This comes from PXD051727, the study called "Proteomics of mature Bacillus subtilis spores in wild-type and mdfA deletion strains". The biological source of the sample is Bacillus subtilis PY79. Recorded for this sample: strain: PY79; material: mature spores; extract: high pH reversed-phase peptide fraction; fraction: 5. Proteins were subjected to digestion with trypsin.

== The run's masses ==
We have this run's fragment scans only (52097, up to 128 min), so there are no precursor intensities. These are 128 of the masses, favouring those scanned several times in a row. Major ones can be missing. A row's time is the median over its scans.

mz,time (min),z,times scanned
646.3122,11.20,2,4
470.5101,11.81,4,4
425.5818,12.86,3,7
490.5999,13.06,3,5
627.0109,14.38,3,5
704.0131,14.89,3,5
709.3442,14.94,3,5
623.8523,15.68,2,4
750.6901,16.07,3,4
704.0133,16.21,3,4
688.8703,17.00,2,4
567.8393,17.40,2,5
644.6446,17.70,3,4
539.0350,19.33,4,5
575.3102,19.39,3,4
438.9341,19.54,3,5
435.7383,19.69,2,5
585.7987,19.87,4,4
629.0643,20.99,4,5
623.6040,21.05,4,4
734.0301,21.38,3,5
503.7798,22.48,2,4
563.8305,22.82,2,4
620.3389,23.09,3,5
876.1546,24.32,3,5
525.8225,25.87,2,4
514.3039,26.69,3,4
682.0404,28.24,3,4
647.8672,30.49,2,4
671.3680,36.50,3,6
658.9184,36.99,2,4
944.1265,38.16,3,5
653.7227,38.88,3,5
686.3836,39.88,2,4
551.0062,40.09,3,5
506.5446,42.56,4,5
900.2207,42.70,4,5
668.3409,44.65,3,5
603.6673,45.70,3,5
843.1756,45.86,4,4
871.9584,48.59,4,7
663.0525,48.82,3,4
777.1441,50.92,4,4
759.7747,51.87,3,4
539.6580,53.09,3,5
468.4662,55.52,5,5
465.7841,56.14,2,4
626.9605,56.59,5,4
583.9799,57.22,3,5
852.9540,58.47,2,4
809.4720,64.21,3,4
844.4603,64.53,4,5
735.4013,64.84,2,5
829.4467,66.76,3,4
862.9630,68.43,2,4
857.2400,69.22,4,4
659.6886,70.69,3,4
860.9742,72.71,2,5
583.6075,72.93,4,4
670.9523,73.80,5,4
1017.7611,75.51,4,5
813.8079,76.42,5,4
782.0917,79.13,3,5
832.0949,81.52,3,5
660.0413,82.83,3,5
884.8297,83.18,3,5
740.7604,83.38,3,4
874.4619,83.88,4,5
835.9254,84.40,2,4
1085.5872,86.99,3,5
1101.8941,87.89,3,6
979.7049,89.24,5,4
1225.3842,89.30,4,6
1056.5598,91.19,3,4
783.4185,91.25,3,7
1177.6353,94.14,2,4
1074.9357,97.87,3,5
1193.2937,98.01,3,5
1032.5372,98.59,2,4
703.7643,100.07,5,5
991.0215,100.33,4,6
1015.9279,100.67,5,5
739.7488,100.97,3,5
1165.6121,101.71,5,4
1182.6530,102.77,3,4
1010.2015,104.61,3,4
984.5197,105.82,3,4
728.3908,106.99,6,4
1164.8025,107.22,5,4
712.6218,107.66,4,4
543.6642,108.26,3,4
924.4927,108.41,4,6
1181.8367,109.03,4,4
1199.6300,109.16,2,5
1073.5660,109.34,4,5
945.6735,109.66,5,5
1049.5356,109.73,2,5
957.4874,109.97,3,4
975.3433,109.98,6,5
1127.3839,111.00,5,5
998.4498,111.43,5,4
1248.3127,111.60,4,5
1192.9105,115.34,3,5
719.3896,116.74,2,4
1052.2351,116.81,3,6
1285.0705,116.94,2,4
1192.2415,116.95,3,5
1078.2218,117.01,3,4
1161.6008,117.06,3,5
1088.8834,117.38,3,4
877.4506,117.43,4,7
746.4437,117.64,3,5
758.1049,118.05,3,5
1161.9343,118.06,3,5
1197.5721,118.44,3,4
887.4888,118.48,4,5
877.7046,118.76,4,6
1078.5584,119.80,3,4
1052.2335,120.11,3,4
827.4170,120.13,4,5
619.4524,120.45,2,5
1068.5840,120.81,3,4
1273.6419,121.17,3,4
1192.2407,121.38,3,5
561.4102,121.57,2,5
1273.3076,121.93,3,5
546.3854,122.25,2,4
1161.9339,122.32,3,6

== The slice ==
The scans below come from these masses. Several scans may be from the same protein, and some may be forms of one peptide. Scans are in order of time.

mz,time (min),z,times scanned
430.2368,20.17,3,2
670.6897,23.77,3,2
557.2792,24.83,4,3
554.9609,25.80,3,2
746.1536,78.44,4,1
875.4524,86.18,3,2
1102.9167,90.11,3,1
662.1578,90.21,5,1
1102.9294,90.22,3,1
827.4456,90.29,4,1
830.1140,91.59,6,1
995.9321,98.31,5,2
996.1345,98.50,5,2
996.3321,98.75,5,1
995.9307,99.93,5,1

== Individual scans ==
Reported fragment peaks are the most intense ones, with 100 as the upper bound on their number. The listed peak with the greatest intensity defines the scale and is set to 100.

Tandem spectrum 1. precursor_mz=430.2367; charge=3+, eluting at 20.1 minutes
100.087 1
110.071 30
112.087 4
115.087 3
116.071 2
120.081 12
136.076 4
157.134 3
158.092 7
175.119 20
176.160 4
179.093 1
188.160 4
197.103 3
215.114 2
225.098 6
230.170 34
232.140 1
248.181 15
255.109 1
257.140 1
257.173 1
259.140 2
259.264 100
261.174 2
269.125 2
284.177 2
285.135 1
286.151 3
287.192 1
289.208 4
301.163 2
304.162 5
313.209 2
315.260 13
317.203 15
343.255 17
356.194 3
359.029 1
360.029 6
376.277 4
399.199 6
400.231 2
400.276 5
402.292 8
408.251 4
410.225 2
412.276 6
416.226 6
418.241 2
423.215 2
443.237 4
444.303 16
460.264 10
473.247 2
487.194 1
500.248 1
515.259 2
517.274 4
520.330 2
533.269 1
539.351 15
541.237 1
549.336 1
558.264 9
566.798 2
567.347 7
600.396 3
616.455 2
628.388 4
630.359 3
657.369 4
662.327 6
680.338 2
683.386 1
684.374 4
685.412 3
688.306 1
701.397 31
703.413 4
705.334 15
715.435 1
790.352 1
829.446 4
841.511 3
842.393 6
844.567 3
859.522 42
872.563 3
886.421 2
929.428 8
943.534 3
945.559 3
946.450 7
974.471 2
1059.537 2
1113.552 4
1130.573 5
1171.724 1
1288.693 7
Fragment assignments: [(175.119, "y(1)"), (304.162, "y(2)"), (460.264, "y(3)"), (946.450, "y(7)"), (343.255, "b(1)"), (567.347, "b(3)"), (284.177, "b(3)(2+)"), (829.446, "b(5)"), (158.092, "y(1)-NH3"), (286.151, "y(2)-H2O"), (443.237, "y(3)-NH3"), (558.264, "y(4)-NH3"), (705.334, "y(5)-NH3"), (842.393, "y(6)-NH3"), (929.428, "y(7)-NH3"), (412.276, "b(2)-H2O"), (549.336, "b(3)-H2O"), (315.260, "a(1)"), (402.292, "a(2)"), (539.351, "a(3)"), (1288.693, "p"), (487.194, "int SHFD"), (110.071, "immonium H"), (112.087, "immonium R-NH3"), (120.081, "immonium F"), (230.170, "tag ion")]
Possible sequences:
* [TMT6plex]-ISHFDRER 99%

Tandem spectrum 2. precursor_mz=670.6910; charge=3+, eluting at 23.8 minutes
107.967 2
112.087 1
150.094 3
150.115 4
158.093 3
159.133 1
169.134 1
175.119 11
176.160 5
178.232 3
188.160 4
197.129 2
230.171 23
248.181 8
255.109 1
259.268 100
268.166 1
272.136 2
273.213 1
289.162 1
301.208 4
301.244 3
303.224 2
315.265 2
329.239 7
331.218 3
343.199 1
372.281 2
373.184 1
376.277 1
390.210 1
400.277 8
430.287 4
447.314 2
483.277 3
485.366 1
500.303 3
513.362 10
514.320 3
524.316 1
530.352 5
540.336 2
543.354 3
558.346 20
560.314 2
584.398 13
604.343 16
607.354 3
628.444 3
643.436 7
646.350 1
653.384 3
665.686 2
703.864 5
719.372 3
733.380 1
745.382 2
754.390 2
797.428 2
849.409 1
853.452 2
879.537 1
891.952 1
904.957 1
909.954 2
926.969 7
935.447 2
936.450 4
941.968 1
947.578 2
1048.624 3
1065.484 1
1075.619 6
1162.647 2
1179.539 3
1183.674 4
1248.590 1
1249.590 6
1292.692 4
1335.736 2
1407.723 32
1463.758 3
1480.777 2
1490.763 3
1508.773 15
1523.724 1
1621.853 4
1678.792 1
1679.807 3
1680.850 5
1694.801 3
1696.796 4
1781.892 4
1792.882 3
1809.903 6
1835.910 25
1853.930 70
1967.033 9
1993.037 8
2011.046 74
Fragment assignments: [(175.119, "y(1)"), (289.162, "y(2)"), (390.210, "y(3)"), (604.343, "y(5)"), (719.372, "y(6)"), (935.447, "y(8)"), (331.218, "b(1)"), (1075.619, "b(6)"), (1162.647, "b(7)"), (646.350, "b(8)(2+)"), (703.864, "b(9)(2+)"), (754.390, "b(10)(2+)"), (158.093, "y(1)-NH3"), (272.136, "y(2)-NH3"), (373.184, "y(3)-NH3"), (745.382, "b(10)-H2O(2+)"), (909.954, "b(13)-NH3(2+)"), (303.224, "a(1)"), (112.087, "immonium R-NH3"), (230.171, "tag ion")]
Possible sequences:
* [TMT6plex]-TSGK[TMT6plex]NESEDTLTNR 90%

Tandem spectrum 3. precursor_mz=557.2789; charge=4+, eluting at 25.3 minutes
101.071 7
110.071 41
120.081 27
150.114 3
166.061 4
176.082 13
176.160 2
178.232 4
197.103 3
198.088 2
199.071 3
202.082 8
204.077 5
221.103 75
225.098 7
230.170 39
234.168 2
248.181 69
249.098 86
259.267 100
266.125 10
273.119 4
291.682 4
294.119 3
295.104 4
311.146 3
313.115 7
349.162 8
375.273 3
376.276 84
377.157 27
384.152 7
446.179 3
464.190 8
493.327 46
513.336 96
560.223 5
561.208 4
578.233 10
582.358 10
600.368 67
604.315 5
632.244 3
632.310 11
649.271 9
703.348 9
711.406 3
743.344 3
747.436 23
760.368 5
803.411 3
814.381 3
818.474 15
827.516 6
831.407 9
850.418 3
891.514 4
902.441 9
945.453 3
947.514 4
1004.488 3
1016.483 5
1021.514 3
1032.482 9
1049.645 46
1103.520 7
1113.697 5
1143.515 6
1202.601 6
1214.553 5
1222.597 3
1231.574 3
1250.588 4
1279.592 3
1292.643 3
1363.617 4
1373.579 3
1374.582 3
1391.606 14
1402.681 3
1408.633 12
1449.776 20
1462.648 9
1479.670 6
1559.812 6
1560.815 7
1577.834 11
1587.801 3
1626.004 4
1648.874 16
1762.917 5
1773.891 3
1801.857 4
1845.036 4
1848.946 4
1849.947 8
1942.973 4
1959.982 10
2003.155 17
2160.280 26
Fragment assignments: [(376.276, "y(1)"), (513.336, "y(2)"), (600.368, "y(3)"), (747.436, "y(4)"), (818.474, "y(5)"), (947.514, "y(6)"), (1402.681, "y(11)"), (1279.592, "b(10)"), (1408.633, "b(11)"), (1479.670, "b(12)"), (582.358, "y(3)-H2O"), (291.682, "y(3)-H2O(2+)"), (1202.601, "y(9)-H2O"), (1391.606, "b(11)-NH3"), (1462.648, "b(12)-NH3"), (273.119, "int SNA"), (384.152, "int SNAQ[Ammonia-loss]"), (101.071, "immonium Q"), (110.071, "immonium H"), (120.081, "immonium F"), (230.170, "tag ion")]
Possible sequences:
* [TMT6plex]-QHQSNAQ[Ammonia-loss]GSEEAFSHK[TMT6plex] 15%
* [TMT6plex]-QHQSN[Ammonia-loss]AQGSEEAFSHK[TMT6plex] 10%
* [TMT6plex]-QHQ[Ammonia-loss]SNAQGSEEAFSHK[TMT6plex] 10%
* [TMT6plex]-Q[Ammonia-loss]HQSNAQGSEEAFSHK[TMT6plex] 10%
Same sequence; the site is what is uncertain.

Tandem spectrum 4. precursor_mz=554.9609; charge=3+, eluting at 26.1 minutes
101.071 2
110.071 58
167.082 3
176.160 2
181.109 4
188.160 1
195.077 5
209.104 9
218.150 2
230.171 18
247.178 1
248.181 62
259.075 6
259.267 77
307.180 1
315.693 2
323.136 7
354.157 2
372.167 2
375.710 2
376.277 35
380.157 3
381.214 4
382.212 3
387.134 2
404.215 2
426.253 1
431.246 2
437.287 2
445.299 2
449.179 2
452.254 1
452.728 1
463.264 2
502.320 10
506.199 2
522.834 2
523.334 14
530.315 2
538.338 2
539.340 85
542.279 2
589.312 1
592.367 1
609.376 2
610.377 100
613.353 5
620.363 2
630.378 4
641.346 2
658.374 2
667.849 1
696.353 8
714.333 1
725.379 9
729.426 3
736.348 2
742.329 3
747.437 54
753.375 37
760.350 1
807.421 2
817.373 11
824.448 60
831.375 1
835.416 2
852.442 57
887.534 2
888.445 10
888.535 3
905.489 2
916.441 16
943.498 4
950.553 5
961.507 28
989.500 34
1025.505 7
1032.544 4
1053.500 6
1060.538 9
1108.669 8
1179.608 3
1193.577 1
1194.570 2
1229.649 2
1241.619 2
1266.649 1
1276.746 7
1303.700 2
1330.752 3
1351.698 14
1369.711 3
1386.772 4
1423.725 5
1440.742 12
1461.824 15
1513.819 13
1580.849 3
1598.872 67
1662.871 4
Fragment assignments: [(376.277, "y(1)"), (539.340, "y(2)"), (610.377, "y(3)"), (747.437, "y(4)"), (760.350, "b(5)"), (817.373, "b(6)"), (916.441, "b(7)"), (1053.500, "b(8)"), (592.367, "y(3)-H2O"), (729.426, "y(4)-H2O"), (696.353, "b(5)-CH4SO"), (753.375, "b(6)-CH4SO"), (852.442, "b(7)-CH4SO"), (989.500, "b(8)-CH4SO"), (1060.538, "b(9)-CH4SO"), (888.445, "a(7)"), (1025.505, "a(8)"), (1662.871, "p"), (372.167, "int HAY"), (101.071, "immonium Q"), (110.071, "immonium H"), (230.171, "tag ion")]
Possible sequences:
* [TMT6plex]-Q[Ammonia-loss]M[Oxidation]QGSGVHAYK[TMT6plex] 35%
* [TMT6plex]-QM[Oxidation]Q[Ammonia-loss]GSGVHAYK[TMT6plex] 35%
Same sequence; the site is what is uncertain.

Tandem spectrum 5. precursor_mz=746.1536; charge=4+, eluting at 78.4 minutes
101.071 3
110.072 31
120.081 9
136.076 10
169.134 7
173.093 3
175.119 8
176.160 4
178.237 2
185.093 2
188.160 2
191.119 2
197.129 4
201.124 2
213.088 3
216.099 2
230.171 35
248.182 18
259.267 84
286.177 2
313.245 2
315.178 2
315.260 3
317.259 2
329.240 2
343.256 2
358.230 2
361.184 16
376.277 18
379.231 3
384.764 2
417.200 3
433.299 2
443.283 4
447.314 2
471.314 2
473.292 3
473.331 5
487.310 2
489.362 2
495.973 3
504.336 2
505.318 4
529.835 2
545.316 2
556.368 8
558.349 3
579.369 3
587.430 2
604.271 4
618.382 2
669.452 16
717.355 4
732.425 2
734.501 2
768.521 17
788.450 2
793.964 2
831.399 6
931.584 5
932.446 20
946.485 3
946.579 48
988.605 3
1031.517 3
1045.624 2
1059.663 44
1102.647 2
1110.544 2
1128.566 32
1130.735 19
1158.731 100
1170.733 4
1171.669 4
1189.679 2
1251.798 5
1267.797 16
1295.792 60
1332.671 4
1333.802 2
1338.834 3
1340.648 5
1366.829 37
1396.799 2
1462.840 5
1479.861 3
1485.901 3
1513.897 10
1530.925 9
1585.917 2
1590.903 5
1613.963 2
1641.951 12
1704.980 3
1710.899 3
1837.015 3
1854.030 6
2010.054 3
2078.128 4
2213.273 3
Fragment assignments: [(175.119, "y(1)"), (361.184, "y(3)"), (604.271, "y(5)"), (717.355, "y(6)"), (831.399, "y(7)"), (932.446, "y(8)"), (1031.517, "y(9)"), (1128.566, "y(10)"), (1340.648, "y(12)"), (587.430, "b(1)"), (734.501, "b(2)"), (946.579, "b(4)"), (1059.663, "b(5)"), (1158.731, "b(6)"), (1295.792, "b(7)"), (1366.829, "b(8)"), (1513.897, "b(9)"), (1641.951, "b(10)"), (1854.030, "b(12)"), (1189.679, "b(17)(2+)"), (1837.015, "b(12)-NH3"), (1130.735, "a(6)"), (1267.797, "a(7)"), (1338.834, "a(8)"), (1485.901, "a(9)"), (1613.963, "a(10)"), (169.134, "int PV-CO"), (185.093, "int PD-CO"), (197.129, "int PV"), (201.124, "int VT"), (213.088, "int PD"), (216.099, "int TN"), (101.071, "immonium Q"), (110.072, "immonium H"), (120.081, "immonium F"), (230.171, "tag ion")]
Possible sequences:
* [TMT6plex]-K[TMT6plex]FPDLVHAFQPDPVTNIQDGER 99%

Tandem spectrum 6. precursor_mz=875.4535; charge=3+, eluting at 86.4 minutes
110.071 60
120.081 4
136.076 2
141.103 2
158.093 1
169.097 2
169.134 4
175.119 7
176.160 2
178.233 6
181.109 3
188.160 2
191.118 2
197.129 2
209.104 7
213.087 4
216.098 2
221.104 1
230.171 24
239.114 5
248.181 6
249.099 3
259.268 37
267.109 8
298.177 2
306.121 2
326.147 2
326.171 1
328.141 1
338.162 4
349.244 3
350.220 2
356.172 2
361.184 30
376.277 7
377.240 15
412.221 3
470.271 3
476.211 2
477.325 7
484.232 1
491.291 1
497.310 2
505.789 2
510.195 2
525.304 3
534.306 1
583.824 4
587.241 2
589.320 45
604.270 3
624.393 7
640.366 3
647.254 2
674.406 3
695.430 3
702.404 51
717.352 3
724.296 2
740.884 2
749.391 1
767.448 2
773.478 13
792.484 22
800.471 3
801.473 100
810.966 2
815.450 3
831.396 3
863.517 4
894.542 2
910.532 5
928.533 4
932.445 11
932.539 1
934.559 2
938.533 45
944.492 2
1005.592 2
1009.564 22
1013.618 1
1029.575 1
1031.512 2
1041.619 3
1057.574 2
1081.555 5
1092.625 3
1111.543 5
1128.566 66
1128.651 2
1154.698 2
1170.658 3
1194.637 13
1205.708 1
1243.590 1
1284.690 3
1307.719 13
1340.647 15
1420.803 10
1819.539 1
Relative to scan 5, this peptide measures about 357.25 Da lighter. Recurring here: that scan's y(3), y(5), y(6), y(7), y(8), y(9), y(10) and y(12). Shifted by that mass: that scan's b(4) to 589.320 (b(3) here), b(5) to 702.404 (b(4) here), b(6) to 801.473 (b(5) here), b(7) to 938.533 (b(6) here), b(8) to 1009.564 (b(7) here).
Fragment assignments: [(175.119, "y(1)"), (361.184, "y(3)"), (476.211, "y(4)"), (604.270, "y(5)"), (717.352, "y(6)"), (831.396, "y(7)"), (932.445, "y(8)"), (1031.512, "y(9)"), (1128.566, "y(10)"), (1243.590, "y(11)"), (1340.647, "y(12)"), (377.240, "b(1)"), (589.320, "b(3)"), (702.404, "b(4)"), (801.473, "b(5)"), (938.533, "b(6)"), (1009.564, "b(7)"), (1284.690, "b(9)"), (158.093, "y(1)-NH3"), (587.241, "y(5)-NH3"), (1111.543, "y(10)-NH3"), (349.244, "a(1)"), (674.406, "a(4)"), (773.478, "a(5)"), (910.532, "a(6)"), (169.134, "int PV-CO"), (181.109, "int HA-CO"), (197.129, "int PV"), (209.104, "int HA"), (213.087, "int PD"), (216.098, "int TN"), (298.177, "int PVT"), (326.171, "int PDL"), (350.220, "int LVH"), (356.172, "int HAF"), (412.221, "int PVTN"), (484.232, "int HAFQ"), (525.304, "int PVTNI"), (110.071, "immonium H"), (120.081, "immonium F"), (230.171, "tag ion")]
Possible sequences:
* [TMT6plex]-FPDLVHAFQPDPVTNIQDGER 90%

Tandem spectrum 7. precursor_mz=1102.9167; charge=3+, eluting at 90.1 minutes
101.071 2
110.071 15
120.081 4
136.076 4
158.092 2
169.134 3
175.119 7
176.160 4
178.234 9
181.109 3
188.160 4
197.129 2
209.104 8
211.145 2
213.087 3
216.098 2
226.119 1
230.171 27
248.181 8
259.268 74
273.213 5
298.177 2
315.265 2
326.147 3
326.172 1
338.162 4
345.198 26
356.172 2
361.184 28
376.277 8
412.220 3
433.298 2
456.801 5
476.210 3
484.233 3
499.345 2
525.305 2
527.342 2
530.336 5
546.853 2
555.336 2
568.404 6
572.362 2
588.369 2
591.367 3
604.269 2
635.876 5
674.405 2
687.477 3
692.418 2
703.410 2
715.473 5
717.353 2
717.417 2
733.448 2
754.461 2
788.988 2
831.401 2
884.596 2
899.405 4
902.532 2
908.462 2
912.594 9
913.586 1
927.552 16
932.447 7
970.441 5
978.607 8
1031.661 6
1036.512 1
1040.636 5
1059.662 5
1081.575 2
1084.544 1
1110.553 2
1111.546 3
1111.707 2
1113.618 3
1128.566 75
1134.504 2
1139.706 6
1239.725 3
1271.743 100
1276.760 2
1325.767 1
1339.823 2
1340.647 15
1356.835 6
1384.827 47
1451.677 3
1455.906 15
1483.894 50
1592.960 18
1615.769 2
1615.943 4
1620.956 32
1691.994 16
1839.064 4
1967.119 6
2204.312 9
Against scan 5, this peptide measures about 325.14 Da heavier. The peaks in common include scan 5's y(1), y(3), y(5), y(6), y(7), y(8), y(10) and y(12). Moved by the same mass: scan 5's b(2) to 1059.662 (b(5) here), b(4) to 1271.743 (b(7) here), b(5) to 1384.827 (b(8) here), b(6) to 1483.894 (b(9) here), b(7) to 1620.956 (b(10) here).
Fragment assignments: [(175.119, "y(1)"), (361.184, "y(3)"), (476.210, "y(4)"), (604.269, "y(5)"), (717.353, "y(6)"), (831.401, "y(7)"), (932.447, "y(8)"), (1128.566, "y(10)"), (1340.647, "y(12)"), (1615.769, "y(14)"), (345.198, "b(1)"), (555.336, "b(3)"), (912.594, "b(4)"), (456.801, "b(4)(2+)"), (1059.662, "b(5)"), (530.336, "b(5)(2+)"), (1271.743, "b(7)"), (1384.827, "b(8)"), (1483.894, "b(9)"), (1620.956, "b(10)"), (1691.994, "b(11)"), (1839.064, "b(12)"), (1967.119, "b(13)"), (158.092, "y(1)-NH3"), (1110.553, "y(10)-H2O"), (1111.546, "y(10)-NH3"), (1451.677, "y(13)-NH3"), (733.448, "b(9)-H2O(2+)"), (527.342, "a(3)"), (884.596, "a(4)"), (1031.661, "a(5)"), (1356.835, "a(8)"), (1455.906, "a(9)"), (1592.960, "a(10)"), (169.134, "int PV-CO"), (181.109, "int HA-CO"), (197.129, "int PV"), (209.104, "int HA"), (211.145, "int PL"), (213.087, "int PD"), (216.098, "int TN"), (226.119, "int QP"), (298.177, "int PVT"), (326.172, "int PDL"), (356.172, "int HAF"), (412.220, "int PVTN"), (484.233, "int HAFQ"), (525.305, "int PVTNI"), (568.404, "int PLK[TMT6plex]"), (715.473, "int PLK[TMT6plex]F"), (717.417, "int K[TMT6plex]FPD"), (927.552, "int PLK[TMT6plex]FPD"), (101.071, "immonium Q"), (110.071, "immonium H"), (120.081, "immonium F"), (230.171, "tag ion")]
Possible sequences:
* [TMT6plex]-DPLK[TMT6plex]FPDLVHAFQPDPVTNIQDGER 90%

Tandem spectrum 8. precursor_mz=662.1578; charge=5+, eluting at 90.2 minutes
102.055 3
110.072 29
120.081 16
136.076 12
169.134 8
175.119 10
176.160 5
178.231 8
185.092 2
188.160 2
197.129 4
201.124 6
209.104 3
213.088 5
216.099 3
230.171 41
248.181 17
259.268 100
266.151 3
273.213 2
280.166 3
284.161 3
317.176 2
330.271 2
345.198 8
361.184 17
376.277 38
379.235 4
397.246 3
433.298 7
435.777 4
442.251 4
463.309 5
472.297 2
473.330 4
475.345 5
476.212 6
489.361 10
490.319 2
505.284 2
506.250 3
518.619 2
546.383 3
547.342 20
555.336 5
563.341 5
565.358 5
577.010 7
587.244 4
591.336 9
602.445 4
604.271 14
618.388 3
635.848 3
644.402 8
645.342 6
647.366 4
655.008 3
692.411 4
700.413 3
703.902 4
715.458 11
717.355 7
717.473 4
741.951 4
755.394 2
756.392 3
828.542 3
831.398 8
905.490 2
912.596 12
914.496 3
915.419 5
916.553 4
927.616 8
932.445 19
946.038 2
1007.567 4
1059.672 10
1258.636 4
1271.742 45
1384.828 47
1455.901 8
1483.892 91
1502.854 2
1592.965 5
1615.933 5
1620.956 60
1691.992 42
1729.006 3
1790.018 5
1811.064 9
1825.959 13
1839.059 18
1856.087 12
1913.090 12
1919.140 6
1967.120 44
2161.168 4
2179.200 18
Same neutral mass as scan 7, in a different charge state and at about the same time. Shared peaks include that scan's b(13), y(1), y(3), y(4), y(5), y(6), y(7) and y(8).
Fragment assignments: [(175.119, "y(1)"), (361.184, "y(3)"), (476.212, "y(4)"), (604.271, "y(5)"), (717.355, "y(6)"), (831.398, "y(7)"), (932.445, "y(8)"), (345.198, "b(1)"), (442.251, "b(2)"), (555.336, "b(3)"), (912.596, "b(4)"), (1059.672, "b(5)"), (1271.742, "b(7)"), (1384.828, "b(8)"), (1483.892, "b(9)"), (1620.956, "b(10)"), (1691.992, "b(11)"), (1839.059, "b(12)"), (1967.120, "b(13)"), (2179.200, "b(15)"), (587.244, "y(5)-NH3"), (915.419, "y(8)-NH3"), (1455.901, "a(9)"), (1592.965, "a(10)"), (1811.064, "a(12)"), (169.134, "int PV-CO"), (185.092, "int PD-CO"), (197.129, "int PV"), (201.124, "int VT"), (209.104, "int HA"), (213.088, "int PD"), (216.099, "int TN"), (102.055, "immonium E"), (110.072, "immonium H"), (120.081, "immonium F"), (230.171, "tag ion")]
Possible sequences:
* [TMT6plex]-DPLK[TMT6plex]FPDLVHAFQPDPVTNIQDGER 99%
Another precursor seems to contribute: [TMT6plex]-M[Oxidation]EIHTYEK[TMT6plex]EFFDLLK[TMT6plex] [z=4] - y(1) 376.277, y(2) 489.361, b(2) 506.250, y(3) 602.445, y(4) 717.473, b(4) 756.392, y(10) 1790.018

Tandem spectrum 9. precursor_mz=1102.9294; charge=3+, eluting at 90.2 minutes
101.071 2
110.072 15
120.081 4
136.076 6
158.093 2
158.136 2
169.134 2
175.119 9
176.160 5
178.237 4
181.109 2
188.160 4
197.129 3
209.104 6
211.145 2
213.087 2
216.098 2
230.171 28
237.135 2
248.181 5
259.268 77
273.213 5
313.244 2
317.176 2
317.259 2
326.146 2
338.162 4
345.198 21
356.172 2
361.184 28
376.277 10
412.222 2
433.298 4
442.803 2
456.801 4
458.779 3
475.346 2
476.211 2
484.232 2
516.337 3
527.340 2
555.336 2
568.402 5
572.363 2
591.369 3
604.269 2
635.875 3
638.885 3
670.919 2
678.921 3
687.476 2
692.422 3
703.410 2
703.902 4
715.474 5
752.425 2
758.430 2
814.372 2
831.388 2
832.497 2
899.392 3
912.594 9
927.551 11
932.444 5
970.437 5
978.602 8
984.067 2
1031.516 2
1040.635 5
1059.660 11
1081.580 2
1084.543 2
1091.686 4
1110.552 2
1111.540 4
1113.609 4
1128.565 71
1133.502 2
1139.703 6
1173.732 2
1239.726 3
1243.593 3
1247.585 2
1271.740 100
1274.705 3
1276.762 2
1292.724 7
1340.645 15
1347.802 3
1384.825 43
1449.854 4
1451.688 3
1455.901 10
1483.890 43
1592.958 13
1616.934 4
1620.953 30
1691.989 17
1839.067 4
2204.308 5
Same neutral mass as scan 8, in a different charge state and at about the same time. Shared peaks include that scan's b(10), b(11), b(12), y(1), y(3), y(4), y(5) and y(8).
Fragment assignments: [(175.119, "y(1)"), (361.184, "y(3)"), (476.211, "y(4)"), (604.269, "y(5)"), (932.444, "y(8)"), (1031.516, "y(9)"), (1128.565, "y(10)"), (1243.593, "y(11)"), (1340.645, "y(12)"), (345.198, "b(1)"), (555.336, "b(3)"), (912.594, "b(4)"), (456.801, "b(4)(2+)"), (1059.660, "b(5)"), (1271.740, "b(7)"), (1384.825, "b(8)"), (1483.890, "b(9)"), (1620.953, "b(10)"), (1691.989, "b(11)"), (1839.067, "b(12)"), (984.067, "b(13)(2+)"), (158.093, "y(1)-NH3"), (814.372, "y(7)-NH3"), (1110.552, "y(10)-H2O"), (1111.540, "y(10)-NH3"), (1451.688, "y(13)-NH3"), (1081.580, "b(15)-NH3(2+)"), (527.340, "a(3)"), (1455.901, "a(9)"), (1592.958, "a(10)"), (169.134, "int PV-CO"), (181.109, "int HA-CO"), (197.129, "int PV"), (209.104, "int HA"), (211.145, "int PL"), (213.087, "int PD"), (216.098, "int TN"), (237.135, "int VH"), (356.172, "int HAF"), (412.222, "int PVTN"), (484.232, "int HAFQ"), (568.402, "int PLK[TMT6plex]"), (715.474, "int PLK[TMT6plex]F"), (927.551, "int PLK[TMT6plex]FPD"), (101.071, "immonium Q"), (110.072, "immonium H"), (120.081, "immonium F"), (230.171, "tag ion")]
Possible sequences:
* [TMT6plex]-DPLK[TMT6plex]FPDLVHAFQPDPVTNIQDGER 90%

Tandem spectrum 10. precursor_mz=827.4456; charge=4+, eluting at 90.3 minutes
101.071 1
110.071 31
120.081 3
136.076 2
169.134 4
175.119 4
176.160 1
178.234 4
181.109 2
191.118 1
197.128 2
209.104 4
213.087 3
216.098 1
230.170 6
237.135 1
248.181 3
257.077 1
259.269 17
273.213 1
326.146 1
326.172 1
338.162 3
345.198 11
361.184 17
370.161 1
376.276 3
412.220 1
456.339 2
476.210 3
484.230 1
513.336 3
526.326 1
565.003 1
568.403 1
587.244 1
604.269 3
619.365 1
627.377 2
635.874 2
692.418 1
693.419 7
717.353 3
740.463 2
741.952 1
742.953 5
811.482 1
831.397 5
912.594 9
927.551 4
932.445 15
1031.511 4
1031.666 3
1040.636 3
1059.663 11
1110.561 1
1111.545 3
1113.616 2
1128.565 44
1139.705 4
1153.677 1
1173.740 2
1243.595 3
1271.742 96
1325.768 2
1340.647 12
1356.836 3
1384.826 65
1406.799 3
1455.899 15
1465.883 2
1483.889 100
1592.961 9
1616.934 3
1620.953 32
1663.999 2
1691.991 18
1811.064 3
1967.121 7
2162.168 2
Same neutral mass as scan 8, at another charge and at about the same time. The peaks in common include scan 8's b(13), y(1), y(3), y(4), y(5), y(6), y(7) and y(8).
Fragment assignments: [(175.119, "y(1)"), (361.184, "y(3)"), (476.210, "y(4)"), (604.269, "y(5)"), (717.353, "y(6)"), (831.397, "y(7)"), (932.445, "y(8)"), (1031.511, "y(9)"), (1128.565, "y(10)"), (1243.595, "y(11)"), (1340.647, "y(12)"), (345.198, "b(1)"), (912.594, "b(4)"), (1059.663, "b(5)"), (1271.742, "b(7)"), (1384.826, "b(8)"), (1483.889, "b(9)"), (1620.953, "b(10)"), (1691.991, "b(11)"), (1967.121, "b(13)"), (587.244, "y(5)-NH3"), (1110.561, "y(10)-H2O"), (1111.545, "y(10)-NH3"), (1465.883, "b(9)-H2O"), (2162.168, "b(15)-NH3"), (1031.666, "a(5)"), (1356.836, "a(8)"), (1455.899, "a(9)"), (1592.961, "a(10)"), (1663.999, "a(11)"), (169.134, "int PV-CO"), (181.109, "int HA-CO"), (197.128, "int PV"), (209.104, "int HA"), (213.087, "int PD"), (216.098, "int TN"), (237.135, "int VH"), (326.172, "int PDL"), (412.220, "int PVTN"), (484.230, "int HAFQ"), (568.403, "int PLK[TMT6plex]"), (927.551, "int PLK[TMT6plex]FPD"), (101.071, "immonium Q"), (110.071, "immonium H"), (120.081, "immonium F"), (230.170, "tag ion")]
Possible sequences:
* [TMT6plex]-DPLK[TMT6plex]FPDLVHAFQPDPVTNIQDGER 99%

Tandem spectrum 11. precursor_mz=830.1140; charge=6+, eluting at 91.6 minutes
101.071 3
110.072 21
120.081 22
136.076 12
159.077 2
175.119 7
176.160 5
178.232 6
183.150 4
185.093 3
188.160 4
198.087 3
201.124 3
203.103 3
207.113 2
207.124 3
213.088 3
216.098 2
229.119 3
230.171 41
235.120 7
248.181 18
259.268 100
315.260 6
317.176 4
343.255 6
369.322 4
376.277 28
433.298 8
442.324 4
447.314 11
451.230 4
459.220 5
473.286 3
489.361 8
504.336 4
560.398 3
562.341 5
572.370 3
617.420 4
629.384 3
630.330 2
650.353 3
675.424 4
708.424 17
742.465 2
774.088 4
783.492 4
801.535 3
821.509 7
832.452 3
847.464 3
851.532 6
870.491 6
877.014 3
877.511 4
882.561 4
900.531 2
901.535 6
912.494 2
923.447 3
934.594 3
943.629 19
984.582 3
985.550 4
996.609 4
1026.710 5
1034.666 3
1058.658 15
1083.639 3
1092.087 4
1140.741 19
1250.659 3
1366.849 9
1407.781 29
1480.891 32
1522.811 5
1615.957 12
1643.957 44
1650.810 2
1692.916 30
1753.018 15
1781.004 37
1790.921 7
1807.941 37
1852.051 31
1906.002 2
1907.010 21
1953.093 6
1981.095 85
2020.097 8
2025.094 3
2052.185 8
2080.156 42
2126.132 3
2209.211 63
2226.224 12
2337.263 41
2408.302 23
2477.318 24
Fragment assignments: [(175.119, "y(1)"), (473.286, "y(4)"), (943.629, "y(6)"), (1058.658, "y(7)"), (1407.781, "y(10)"), (1522.811, "y(11)"), (1692.916, "y(13)"), (1807.941, "y(14)"), (1907.010, "y(15)"), (2020.097, "y(16)"), (343.255, "b(1)"), (442.324, "b(2)"), (1026.710, "b(5)"), (1366.849, "b(8)"), (1480.891, "b(9)"), (1643.957, "b(10)"), (1781.004, "b(11)"), (1852.051, "b(12)"), (1981.095, "b(13)"), (2080.156, "b(14)"), (2209.211, "b(15)"), (2337.263, "b(16)"), (2408.302, "b(17)"), (832.452, "b(18)(3+)"), (1790.921, "y(14)-NH3"), (2477.318, "b(18)-H2O"), (315.260, "a(1)"), (1615.957, "a(10)"), (1753.018, "a(11)"), (1953.093, "a(13)"), (159.077, "int AS"), (198.087, "int GTG-H2O"), (201.124, "int EV-CO"), (216.098, "int GTG"), (229.119, "int EV"), (101.071, "immonium Q"), (110.072, "immonium H"), (120.081, "immonium F"), (136.076, "immonium Y"), (230.171, "tag ion")]
Possible sequences:
* [TMT6plex]-LVLNK[TMT6plex]NPENYHAEVEQASFGTGVLVDGLDFSDDK[TMT6plex]LLQGR 99%

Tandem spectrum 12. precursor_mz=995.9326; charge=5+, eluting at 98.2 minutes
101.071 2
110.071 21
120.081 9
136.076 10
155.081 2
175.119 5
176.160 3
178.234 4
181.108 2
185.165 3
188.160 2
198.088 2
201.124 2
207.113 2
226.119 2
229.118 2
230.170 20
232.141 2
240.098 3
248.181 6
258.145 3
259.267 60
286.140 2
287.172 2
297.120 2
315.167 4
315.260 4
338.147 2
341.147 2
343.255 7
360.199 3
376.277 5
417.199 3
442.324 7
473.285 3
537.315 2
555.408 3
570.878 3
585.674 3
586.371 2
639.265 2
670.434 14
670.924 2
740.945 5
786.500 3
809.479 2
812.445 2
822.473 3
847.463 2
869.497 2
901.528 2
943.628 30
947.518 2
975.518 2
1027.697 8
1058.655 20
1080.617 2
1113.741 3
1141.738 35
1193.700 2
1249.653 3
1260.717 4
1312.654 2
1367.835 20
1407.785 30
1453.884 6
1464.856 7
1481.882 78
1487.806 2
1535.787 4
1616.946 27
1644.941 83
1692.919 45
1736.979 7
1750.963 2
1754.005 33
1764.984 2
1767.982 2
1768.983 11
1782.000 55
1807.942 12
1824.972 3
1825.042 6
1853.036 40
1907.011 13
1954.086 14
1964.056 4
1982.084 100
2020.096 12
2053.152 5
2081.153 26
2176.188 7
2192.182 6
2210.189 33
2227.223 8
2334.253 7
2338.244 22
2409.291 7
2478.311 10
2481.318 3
Same neutral mass as scan 11, in a different charge state, but 7 min later. Recurring here: scan 11's y(4), y(6), y(7), y(10), y(13), y(14), y(15) and y(16).
Fragment assignments: [(175.119, "y(1)"), (232.141, "y(2)"), (360.199, "y(3)"), (473.285, "y(4)"), (586.371, "y(5)"), (943.628, "y(6)"), (1058.655, "y(7)"), (1260.717, "y(9)"), (1407.785, "y(10)"), (1692.919, "y(13)"), (1807.942, "y(14)"), (1907.011, "y(15)"), (2020.096, "y(16)"), (2176.188, "y(18)"), (2334.253, "y(20)"), (2481.318, "y(21)"), (343.255, "b(1)"), (442.324, "b(2)"), (555.408, "b(3)"), (570.878, "b(6)(2+)"), (740.945, "b(9)(2+)"), (822.473, "b(10)(2+)"), (1964.056, "b(13)-NH3"), (2192.182, "b(15)-NH3"), (2478.311, "b(18)-NH3"), (315.260, "a(1)"), (258.145, "int TGV"), (286.140, "int DGL"), (315.167, "int GTGV"), (338.147, "int HAE"), (341.147, "int NPE"), (101.071, "immonium Q"), (110.071, "immonium H"), (120.081, "immonium F"), (136.076, "immonium Y"), (230.170, "tag ion")]
Possible sequences:
* [TMT6plex]-LVLNK[TMT6plex]NPENYHAEVEQASFGTGVLVDGLDFSDDK[TMT6plex]LLQGR 99%

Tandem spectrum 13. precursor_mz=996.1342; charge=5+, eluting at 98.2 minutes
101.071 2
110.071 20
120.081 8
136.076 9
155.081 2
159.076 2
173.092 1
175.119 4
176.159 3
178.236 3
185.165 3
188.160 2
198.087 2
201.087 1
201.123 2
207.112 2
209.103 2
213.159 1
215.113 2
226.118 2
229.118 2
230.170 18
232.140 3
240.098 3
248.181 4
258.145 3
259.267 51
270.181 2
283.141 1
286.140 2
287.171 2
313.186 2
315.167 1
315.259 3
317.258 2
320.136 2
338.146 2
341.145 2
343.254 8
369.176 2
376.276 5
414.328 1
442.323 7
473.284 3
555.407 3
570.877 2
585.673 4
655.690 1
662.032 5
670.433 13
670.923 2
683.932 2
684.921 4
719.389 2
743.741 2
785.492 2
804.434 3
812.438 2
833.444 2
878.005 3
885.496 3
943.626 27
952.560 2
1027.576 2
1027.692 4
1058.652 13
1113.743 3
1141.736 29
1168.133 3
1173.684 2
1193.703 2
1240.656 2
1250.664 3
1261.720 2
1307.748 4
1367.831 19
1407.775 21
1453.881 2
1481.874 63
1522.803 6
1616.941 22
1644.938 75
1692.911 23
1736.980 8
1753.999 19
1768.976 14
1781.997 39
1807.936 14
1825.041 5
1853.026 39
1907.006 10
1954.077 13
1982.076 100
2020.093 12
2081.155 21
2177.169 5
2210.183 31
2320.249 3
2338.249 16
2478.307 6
Against scan 11, the neutral mass is about 0.99 Da heavier. Recurring here: that scan's y(6), y(7), y(10), y(11), y(13), y(14), y(15) and y(16). Shifted by that mass: that scan's b(5) to 1027.692, b(8) to 1367.831, b(9) to 1481.874, b(10) to 1644.938, b(11) to 1781.997.
Fragment assignments: [(175.119, "y(1)"), (232.140, "y(2)"), (473.284, "y(4)"), (943.626, "y(6)"), (1058.652, "y(7)"), (1173.684, "y(8)"), (1407.775, "y(10)"), (1522.803, "y(11)"), (1692.911, "y(13)"), (1807.936, "y(14)"), (1907.006, "y(15)"), (2020.093, "y(16)"), (343.254, "b(1)"), (442.323, "b(2)"), (555.407, "b(3)"), (670.433, "b(4)"), (1027.692, "b(5)"), (1141.736, "b(6)"), (1367.831, "b(8)"), (1481.874, "b(9)"), (1644.938, "b(10)"), (1781.997, "b(11)"), (1853.026, "b(12)"), (1982.076, "b(13)"), (2081.155, "b(14)"), (2210.183, "b(15)"), (2338.249, "b(16)"), (215.113, "y(2)-NH3"), (2320.249, "b(16)-H2O"), (2478.307, "b(18)-H2O"), (315.259, "a(1)"), (414.328, "a(2)"), (1113.743, "a(6)"), (1453.881, "a(9)"), (1616.941, "a(10)"), (1753.999, "a(11)"), (1825.041, "a(12)"), (1954.077, "a(13)"), (159.076, "int AS"), (173.092, "int AE-CO"), (185.165, "int VL-CO"), (201.087, "int AE"), (201.123, "int LN[Deamidated]-CO"), (209.103, "int HA"), (213.159, "int VL"), (229.118, "int LN[Deamidated]"), (258.145, "int TGV"), (270.181, "int GVL"), (286.140, "int DGL"), (315.167, "int GTGV"), (320.136, "int HAE-H2O"), (338.146, "int HAE"), (341.145, "int NPE"), (101.071, "immonium Q"), (110.071, "immonium H"), (120.081, "immonium F"), (136.076, "immonium Y"), (230.170, "tag ion")]
Possible sequences:
* [TMT6plex]-LVLN[Deamidated]K[TMT6plex]NPENYHAEVEQASFGTGVLVDGLDFSDDK[TMT6plex]LLQGR 99%

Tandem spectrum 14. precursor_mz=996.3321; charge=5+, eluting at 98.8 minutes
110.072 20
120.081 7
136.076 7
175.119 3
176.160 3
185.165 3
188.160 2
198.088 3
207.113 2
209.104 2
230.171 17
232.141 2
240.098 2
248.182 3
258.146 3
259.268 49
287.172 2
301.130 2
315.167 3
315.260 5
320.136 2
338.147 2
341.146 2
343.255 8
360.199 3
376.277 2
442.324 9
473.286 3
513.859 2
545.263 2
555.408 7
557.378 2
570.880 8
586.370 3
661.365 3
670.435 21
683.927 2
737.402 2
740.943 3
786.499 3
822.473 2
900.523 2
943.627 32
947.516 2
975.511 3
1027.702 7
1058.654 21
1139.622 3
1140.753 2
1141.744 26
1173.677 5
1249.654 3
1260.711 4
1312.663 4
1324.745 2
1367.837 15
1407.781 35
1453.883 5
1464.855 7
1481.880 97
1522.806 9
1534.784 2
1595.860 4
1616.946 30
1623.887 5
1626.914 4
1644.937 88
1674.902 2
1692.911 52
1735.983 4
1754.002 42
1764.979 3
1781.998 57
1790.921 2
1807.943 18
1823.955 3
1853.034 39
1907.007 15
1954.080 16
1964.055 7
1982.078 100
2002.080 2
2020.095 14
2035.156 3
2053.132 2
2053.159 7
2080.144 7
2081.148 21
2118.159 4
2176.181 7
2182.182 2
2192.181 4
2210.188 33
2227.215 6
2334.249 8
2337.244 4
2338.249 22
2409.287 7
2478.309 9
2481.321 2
Fragment assignments: [(175.119, "y(1)"), (232.141, "y(2)"), (360.199, "y(3)"), (473.286, "y(4)"), (586.370, "y(5)"), (943.627, "y(6)"), (1058.654, "y(7)"), (1173.677, "y(8)"), (1260.711, "y(9)"), (1407.781, "y(10)"), (1522.806, "y(11)"), (1692.911, "y(13)"), (1807.943, "y(14)"), (1907.007, "y(15)"), (2020.095, "y(16)"), (2176.181, "y(18)"), (2334.249, "y(20)"), (2481.321, "y(21)"), (343.255, "b(1)"), (442.324, "b(2)"), (555.408, "b(3)"), (670.435, "b(4)"), (1027.702, "b(5)"), (1141.744, "b(6)"), (1367.837, "b(8)"), (1481.880, "b(9)"), (1644.937, "b(10)"), (1781.998, "b(11)"), (1853.034, "b(12)"), (1982.078, "b(13)"), (661.365, "b(13)(3+)"), (2081.148, "b(14)"), (2210.188, "b(15)"), (737.402, "b(15)(3+)"), (2338.249, "b(16)"), (2409.287, "b(17)"), (1674.902, "y(13)-H2O"), (1790.921, "y(14)-NH3"), (2002.080, "y(16)-H2O"), (1464.855, "b(9)-NH3"), (1626.914, "b(10)-H2O"), (1764.979, "b(11)-NH3"), (1964.055, "b(13)-H2O"), (2192.181, "b(15)-H2O"), (2478.309, "b(18)-H2O"), (315.260, "a(1)"), (1453.883, "a(9)"), (1616.946, "a(10)"), (1754.002, "a(11)"), (1954.080, "a(13)"), (2053.159, "a(14)"), (2182.182, "a(15)"), (209.104, "int HA"), (258.146, "int TGV"), (301.130, "int YH"), (315.167, "int GTGV"), (320.136, "int HAE-H2O"), (338.147, "int HAE"), (341.146, "int NPE"), (110.072, "immonium H"), (120.081, "immonium F"), (136.076, "immonium Y"), (230.171, "tag ion")]
Possible sequences:
* [TMT6plex]-LVLN[Deamidated]K[TMT6plex]NPENYHAEVEQASFGTGVLVDGLDFSDDK[TMT6plex]LLQGR at M+1 90%

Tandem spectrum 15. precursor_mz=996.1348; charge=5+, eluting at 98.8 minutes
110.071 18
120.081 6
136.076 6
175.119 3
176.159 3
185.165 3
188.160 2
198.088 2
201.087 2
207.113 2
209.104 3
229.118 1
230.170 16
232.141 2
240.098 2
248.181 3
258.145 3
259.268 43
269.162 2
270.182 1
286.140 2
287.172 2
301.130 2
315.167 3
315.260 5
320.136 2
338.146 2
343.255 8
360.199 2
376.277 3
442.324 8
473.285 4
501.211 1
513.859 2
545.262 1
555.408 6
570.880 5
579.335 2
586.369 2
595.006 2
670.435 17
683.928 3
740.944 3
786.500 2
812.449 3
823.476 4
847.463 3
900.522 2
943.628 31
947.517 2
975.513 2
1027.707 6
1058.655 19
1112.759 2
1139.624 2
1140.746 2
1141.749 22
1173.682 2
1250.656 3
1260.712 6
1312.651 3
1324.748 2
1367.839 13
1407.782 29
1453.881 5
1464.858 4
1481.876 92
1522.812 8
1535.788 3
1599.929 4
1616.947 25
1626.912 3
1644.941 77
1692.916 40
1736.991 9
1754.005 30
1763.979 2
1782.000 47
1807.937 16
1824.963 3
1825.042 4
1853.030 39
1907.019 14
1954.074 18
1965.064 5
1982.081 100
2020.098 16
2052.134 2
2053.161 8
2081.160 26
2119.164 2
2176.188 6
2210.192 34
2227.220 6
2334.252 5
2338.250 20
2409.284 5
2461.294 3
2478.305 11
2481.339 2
Same precursor as scan 13. Shared peaks include scan 13's y(7), y(8), y(10), y(11), y(13), y(14), y(15) and y(16).
Fragment assignments: [(175.119, "y(1)"), (232.141, "y(2)"), (360.199, "y(3)"), (473.285, "y(4)"), (586.369, "y(5)"), (943.628, "y(6)"), (1058.655, "y(7)"), (1173.682, "y(8)"), (1260.712, "y(9)"), (1407.782, "y(10)"), (1522.812, "y(11)"), (1692.916, "y(13)"), (1807.937, "y(14)"), (1907.019, "y(15)"), (2020.098, "y(16)"), (2119.164, "y(17)"), (2176.188, "y(18)"), (2334.252, "y(20)"), (2481.339, "y(21)"), (343.255, "b(1)"), (442.324, "b(2)"), (555.408, "b(3)"), (670.435, "b(4)"), (1367.839, "b(8)"), (1481.876, "b(9)"), (1644.941, "b(10)"), (1782.000, "b(11)"), (1853.030, "b(12)"), (1982.081, "b(13)"), (2081.160, "b(14)"), (2210.192, "b(15)"), (2338.250, "b(16)"), (2409.284, "b(17)"), (1464.858, "b(9)-NH3"), (1763.979, "b(11)-H2O"), (1965.064, "b(13)-NH3"), (2478.305, "b(18)-H2O"), (315.260, "a(1)"), (1453.881, "a(9)"), (1616.947, "a(10)"), (1754.005, "a(11)"), (1825.042, "a(12)"), (1954.074, "a(13)"), (2053.161, "a(14)"), (201.087, "int AE"), (209.104, "int HA"), (229.118, "int LN[Deamidated]"), (258.145, "int TGV"), (270.182, "int GVL"), (286.140, "int DGL"), (301.130, "int YH"), (315.167, "int GTGV"), (320.136, "int HAE-H2O"), (338.146, "int HAE"), (501.211, "int YHAE"), (110.071, "immonium H"), (120.081, "immonium F"), (136.076, "immonium Y"), (230.170, "tag ion")]
Possible sequences:
* [TMT6plex]-LVLN[Deamidated]K[TMT6plex]NPENYHAEVEQASFGTGVLVDGLDFSDDK[TMT6plex]LLQGR 65%
* [TMT6plex]-LVLNK[TMT6plex]NPEN[Deamidated]YHAEVEQASFGTGVLVDGLDFSDDK[TMT6plex]LLQGR 30%
Same sequence; the site is what is uncertain.

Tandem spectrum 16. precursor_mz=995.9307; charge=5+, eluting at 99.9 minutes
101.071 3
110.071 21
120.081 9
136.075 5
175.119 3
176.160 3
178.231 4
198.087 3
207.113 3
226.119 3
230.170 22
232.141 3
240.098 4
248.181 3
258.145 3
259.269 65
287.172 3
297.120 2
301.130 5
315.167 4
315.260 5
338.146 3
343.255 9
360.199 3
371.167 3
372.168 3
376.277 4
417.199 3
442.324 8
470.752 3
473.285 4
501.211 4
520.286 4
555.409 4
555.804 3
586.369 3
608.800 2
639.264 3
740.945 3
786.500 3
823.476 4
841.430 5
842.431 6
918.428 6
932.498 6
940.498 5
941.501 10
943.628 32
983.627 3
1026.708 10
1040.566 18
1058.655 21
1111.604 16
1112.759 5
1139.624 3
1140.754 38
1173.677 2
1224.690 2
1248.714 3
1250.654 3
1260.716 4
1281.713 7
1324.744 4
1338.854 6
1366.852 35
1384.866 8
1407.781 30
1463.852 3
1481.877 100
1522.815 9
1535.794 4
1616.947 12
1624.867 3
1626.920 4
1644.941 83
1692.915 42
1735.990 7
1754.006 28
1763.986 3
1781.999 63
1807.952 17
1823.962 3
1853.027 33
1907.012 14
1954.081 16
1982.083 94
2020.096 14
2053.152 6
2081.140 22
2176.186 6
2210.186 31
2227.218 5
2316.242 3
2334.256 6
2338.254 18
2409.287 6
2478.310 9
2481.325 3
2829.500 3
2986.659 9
Same precursor as scan 12, but 2 min later. The peaks in common include that scan's y(10), y(13), y(14), y(15), y(16), y(18), y(20) and y(21).
Fragment assignments: [(175.119, "y(1)"), (232.141, "y(2)"), (360.199, "y(3)"), (473.285, "y(4)"), (586.369, "y(5)"), (943.628, "y(6)"), (1058.655, "y(7)"), (1173.677, "y(8)"), (1260.716, "y(9)"), (1407.781, "y(10)"), (1522.815, "y(11)"), (1692.915, "y(13)"), (1807.952, "y(14)"), (1907.012, "y(15)"), (2020.096, "y(16)"), (2176.186, "y(18)"), (2334.256, "y(20)"), (2481.325, "y(21)"), (343.255, "b(1)"), (442.324, "b(2)"), (555.409, "b(3)"), (1026.708, "b(5)"), (1140.754, "b(6)"), (1366.852, "b(8)"), (740.945, "b(9)(2+)"), (2316.242, "y(20)-H2O"), (1626.920, "b(10)-NH3"), (1763.986, "b(11)-NH3"), (2478.310, "b(18)-NH3"), (315.260, "a(1)"), (1112.759, "a(6)"), (1338.854, "a(8)"), (258.145, "int TGV"), (315.167, "int GTGV"), (338.146, "int HAE"), (372.168, "int YHA"), (501.211, "int YHAE"), (101.071, "immonium Q"), (110.071, "immonium H"), (120.081, "immonium F"), (136.075, "immonium Y"), (230.170, "tag ion")]
Possible sequences:
* [TMT6plex]-LVLNK[TMT6plex]NPENYHAEVEQASFGTGVLVDGLDFSDDK[TMT6plex]LLQGR 99%

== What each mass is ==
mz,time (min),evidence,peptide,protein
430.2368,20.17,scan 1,[TMT6plex]-ISHFDRER,katX
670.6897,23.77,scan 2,[TMT6plex]-TSGK[TMT6plex]NESEDTLTNR,katX
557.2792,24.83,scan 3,[TMT6plex]-QHQSNAQ[Ammonia-loss]GSEEAFSHK[TMT6plex] (only a guess),"katX, if the peptide is right"
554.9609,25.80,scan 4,[TMT6plex]-Q[Ammonia-loss]M[Oxidation]QGSGVHAYK[TMT6plex] (only a guess),"katX, if the peptide is right"
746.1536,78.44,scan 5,[TMT6plex]-K[TMT6plex]FPDLVHAFQPDPVTNIQDGER,katX
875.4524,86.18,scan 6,[TMT6plex]-FPDLVHAFQPDPVTNIQDGER,katX
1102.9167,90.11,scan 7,[TMT6plex]-DPLK[TMT6plex]FPDLVHAFQPDPVTNIQDGER,katX
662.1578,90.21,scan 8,[TMT6plex]-DPLK[TMT6plex]FPDLVHAFQPDPVTNIQDGER,katX
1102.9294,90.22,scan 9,[TMT6plex]-DPLK[TMT6plex]FPDLVHAFQPDPVTNIQDGER,katX
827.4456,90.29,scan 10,[TMT6plex]-DPLK[TMT6plex]FPDLVHAFQPDPVTNIQDGER,katX
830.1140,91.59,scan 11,[TMT6plex]-LVLNK[TMT6plex]NPENYHAEVEQASFGTGVLVDGLDFSDDK[TMT6plex]LLQGR,katX
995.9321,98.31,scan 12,[TMT6plex]-LVLNK[TMT6plex]NPENYHAEVEQASFGTGVLVDGLDFSDDK[TMT6plex]LLQGR,katX
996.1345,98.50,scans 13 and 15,[TMT6plex]-LVLN[Deamidated]K[TMT6plex]NPENYHAEVEQASFGTGVLVDGLDFSDDK[TMT6plex]LLQGR,katX
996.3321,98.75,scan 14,[TMT6plex]-LVLN[Deamidated]K[TMT6plex]NPENYHAEVEQASFGTGVLVDGLDFSDDK[TMT6plex]LLQGR at M+1,katX
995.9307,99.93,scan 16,[TMT6plex]-LVLNK[TMT6plex]NPENYHAEVEQASFGTGVLVDGLDFSDDK[TMT6plex]LLQGR,katX

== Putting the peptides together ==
- Scans 1, 2, 5, 6, 7, 8, 9, 10, 11, 12, 13, 14, 15 and 16: 6 peptides of Catalase X (katX, P94377). These scans cover residues 25-38, 69-76, 170-194 and 329-367 of its 547 residues. Scans 3 and 4 may belong here too.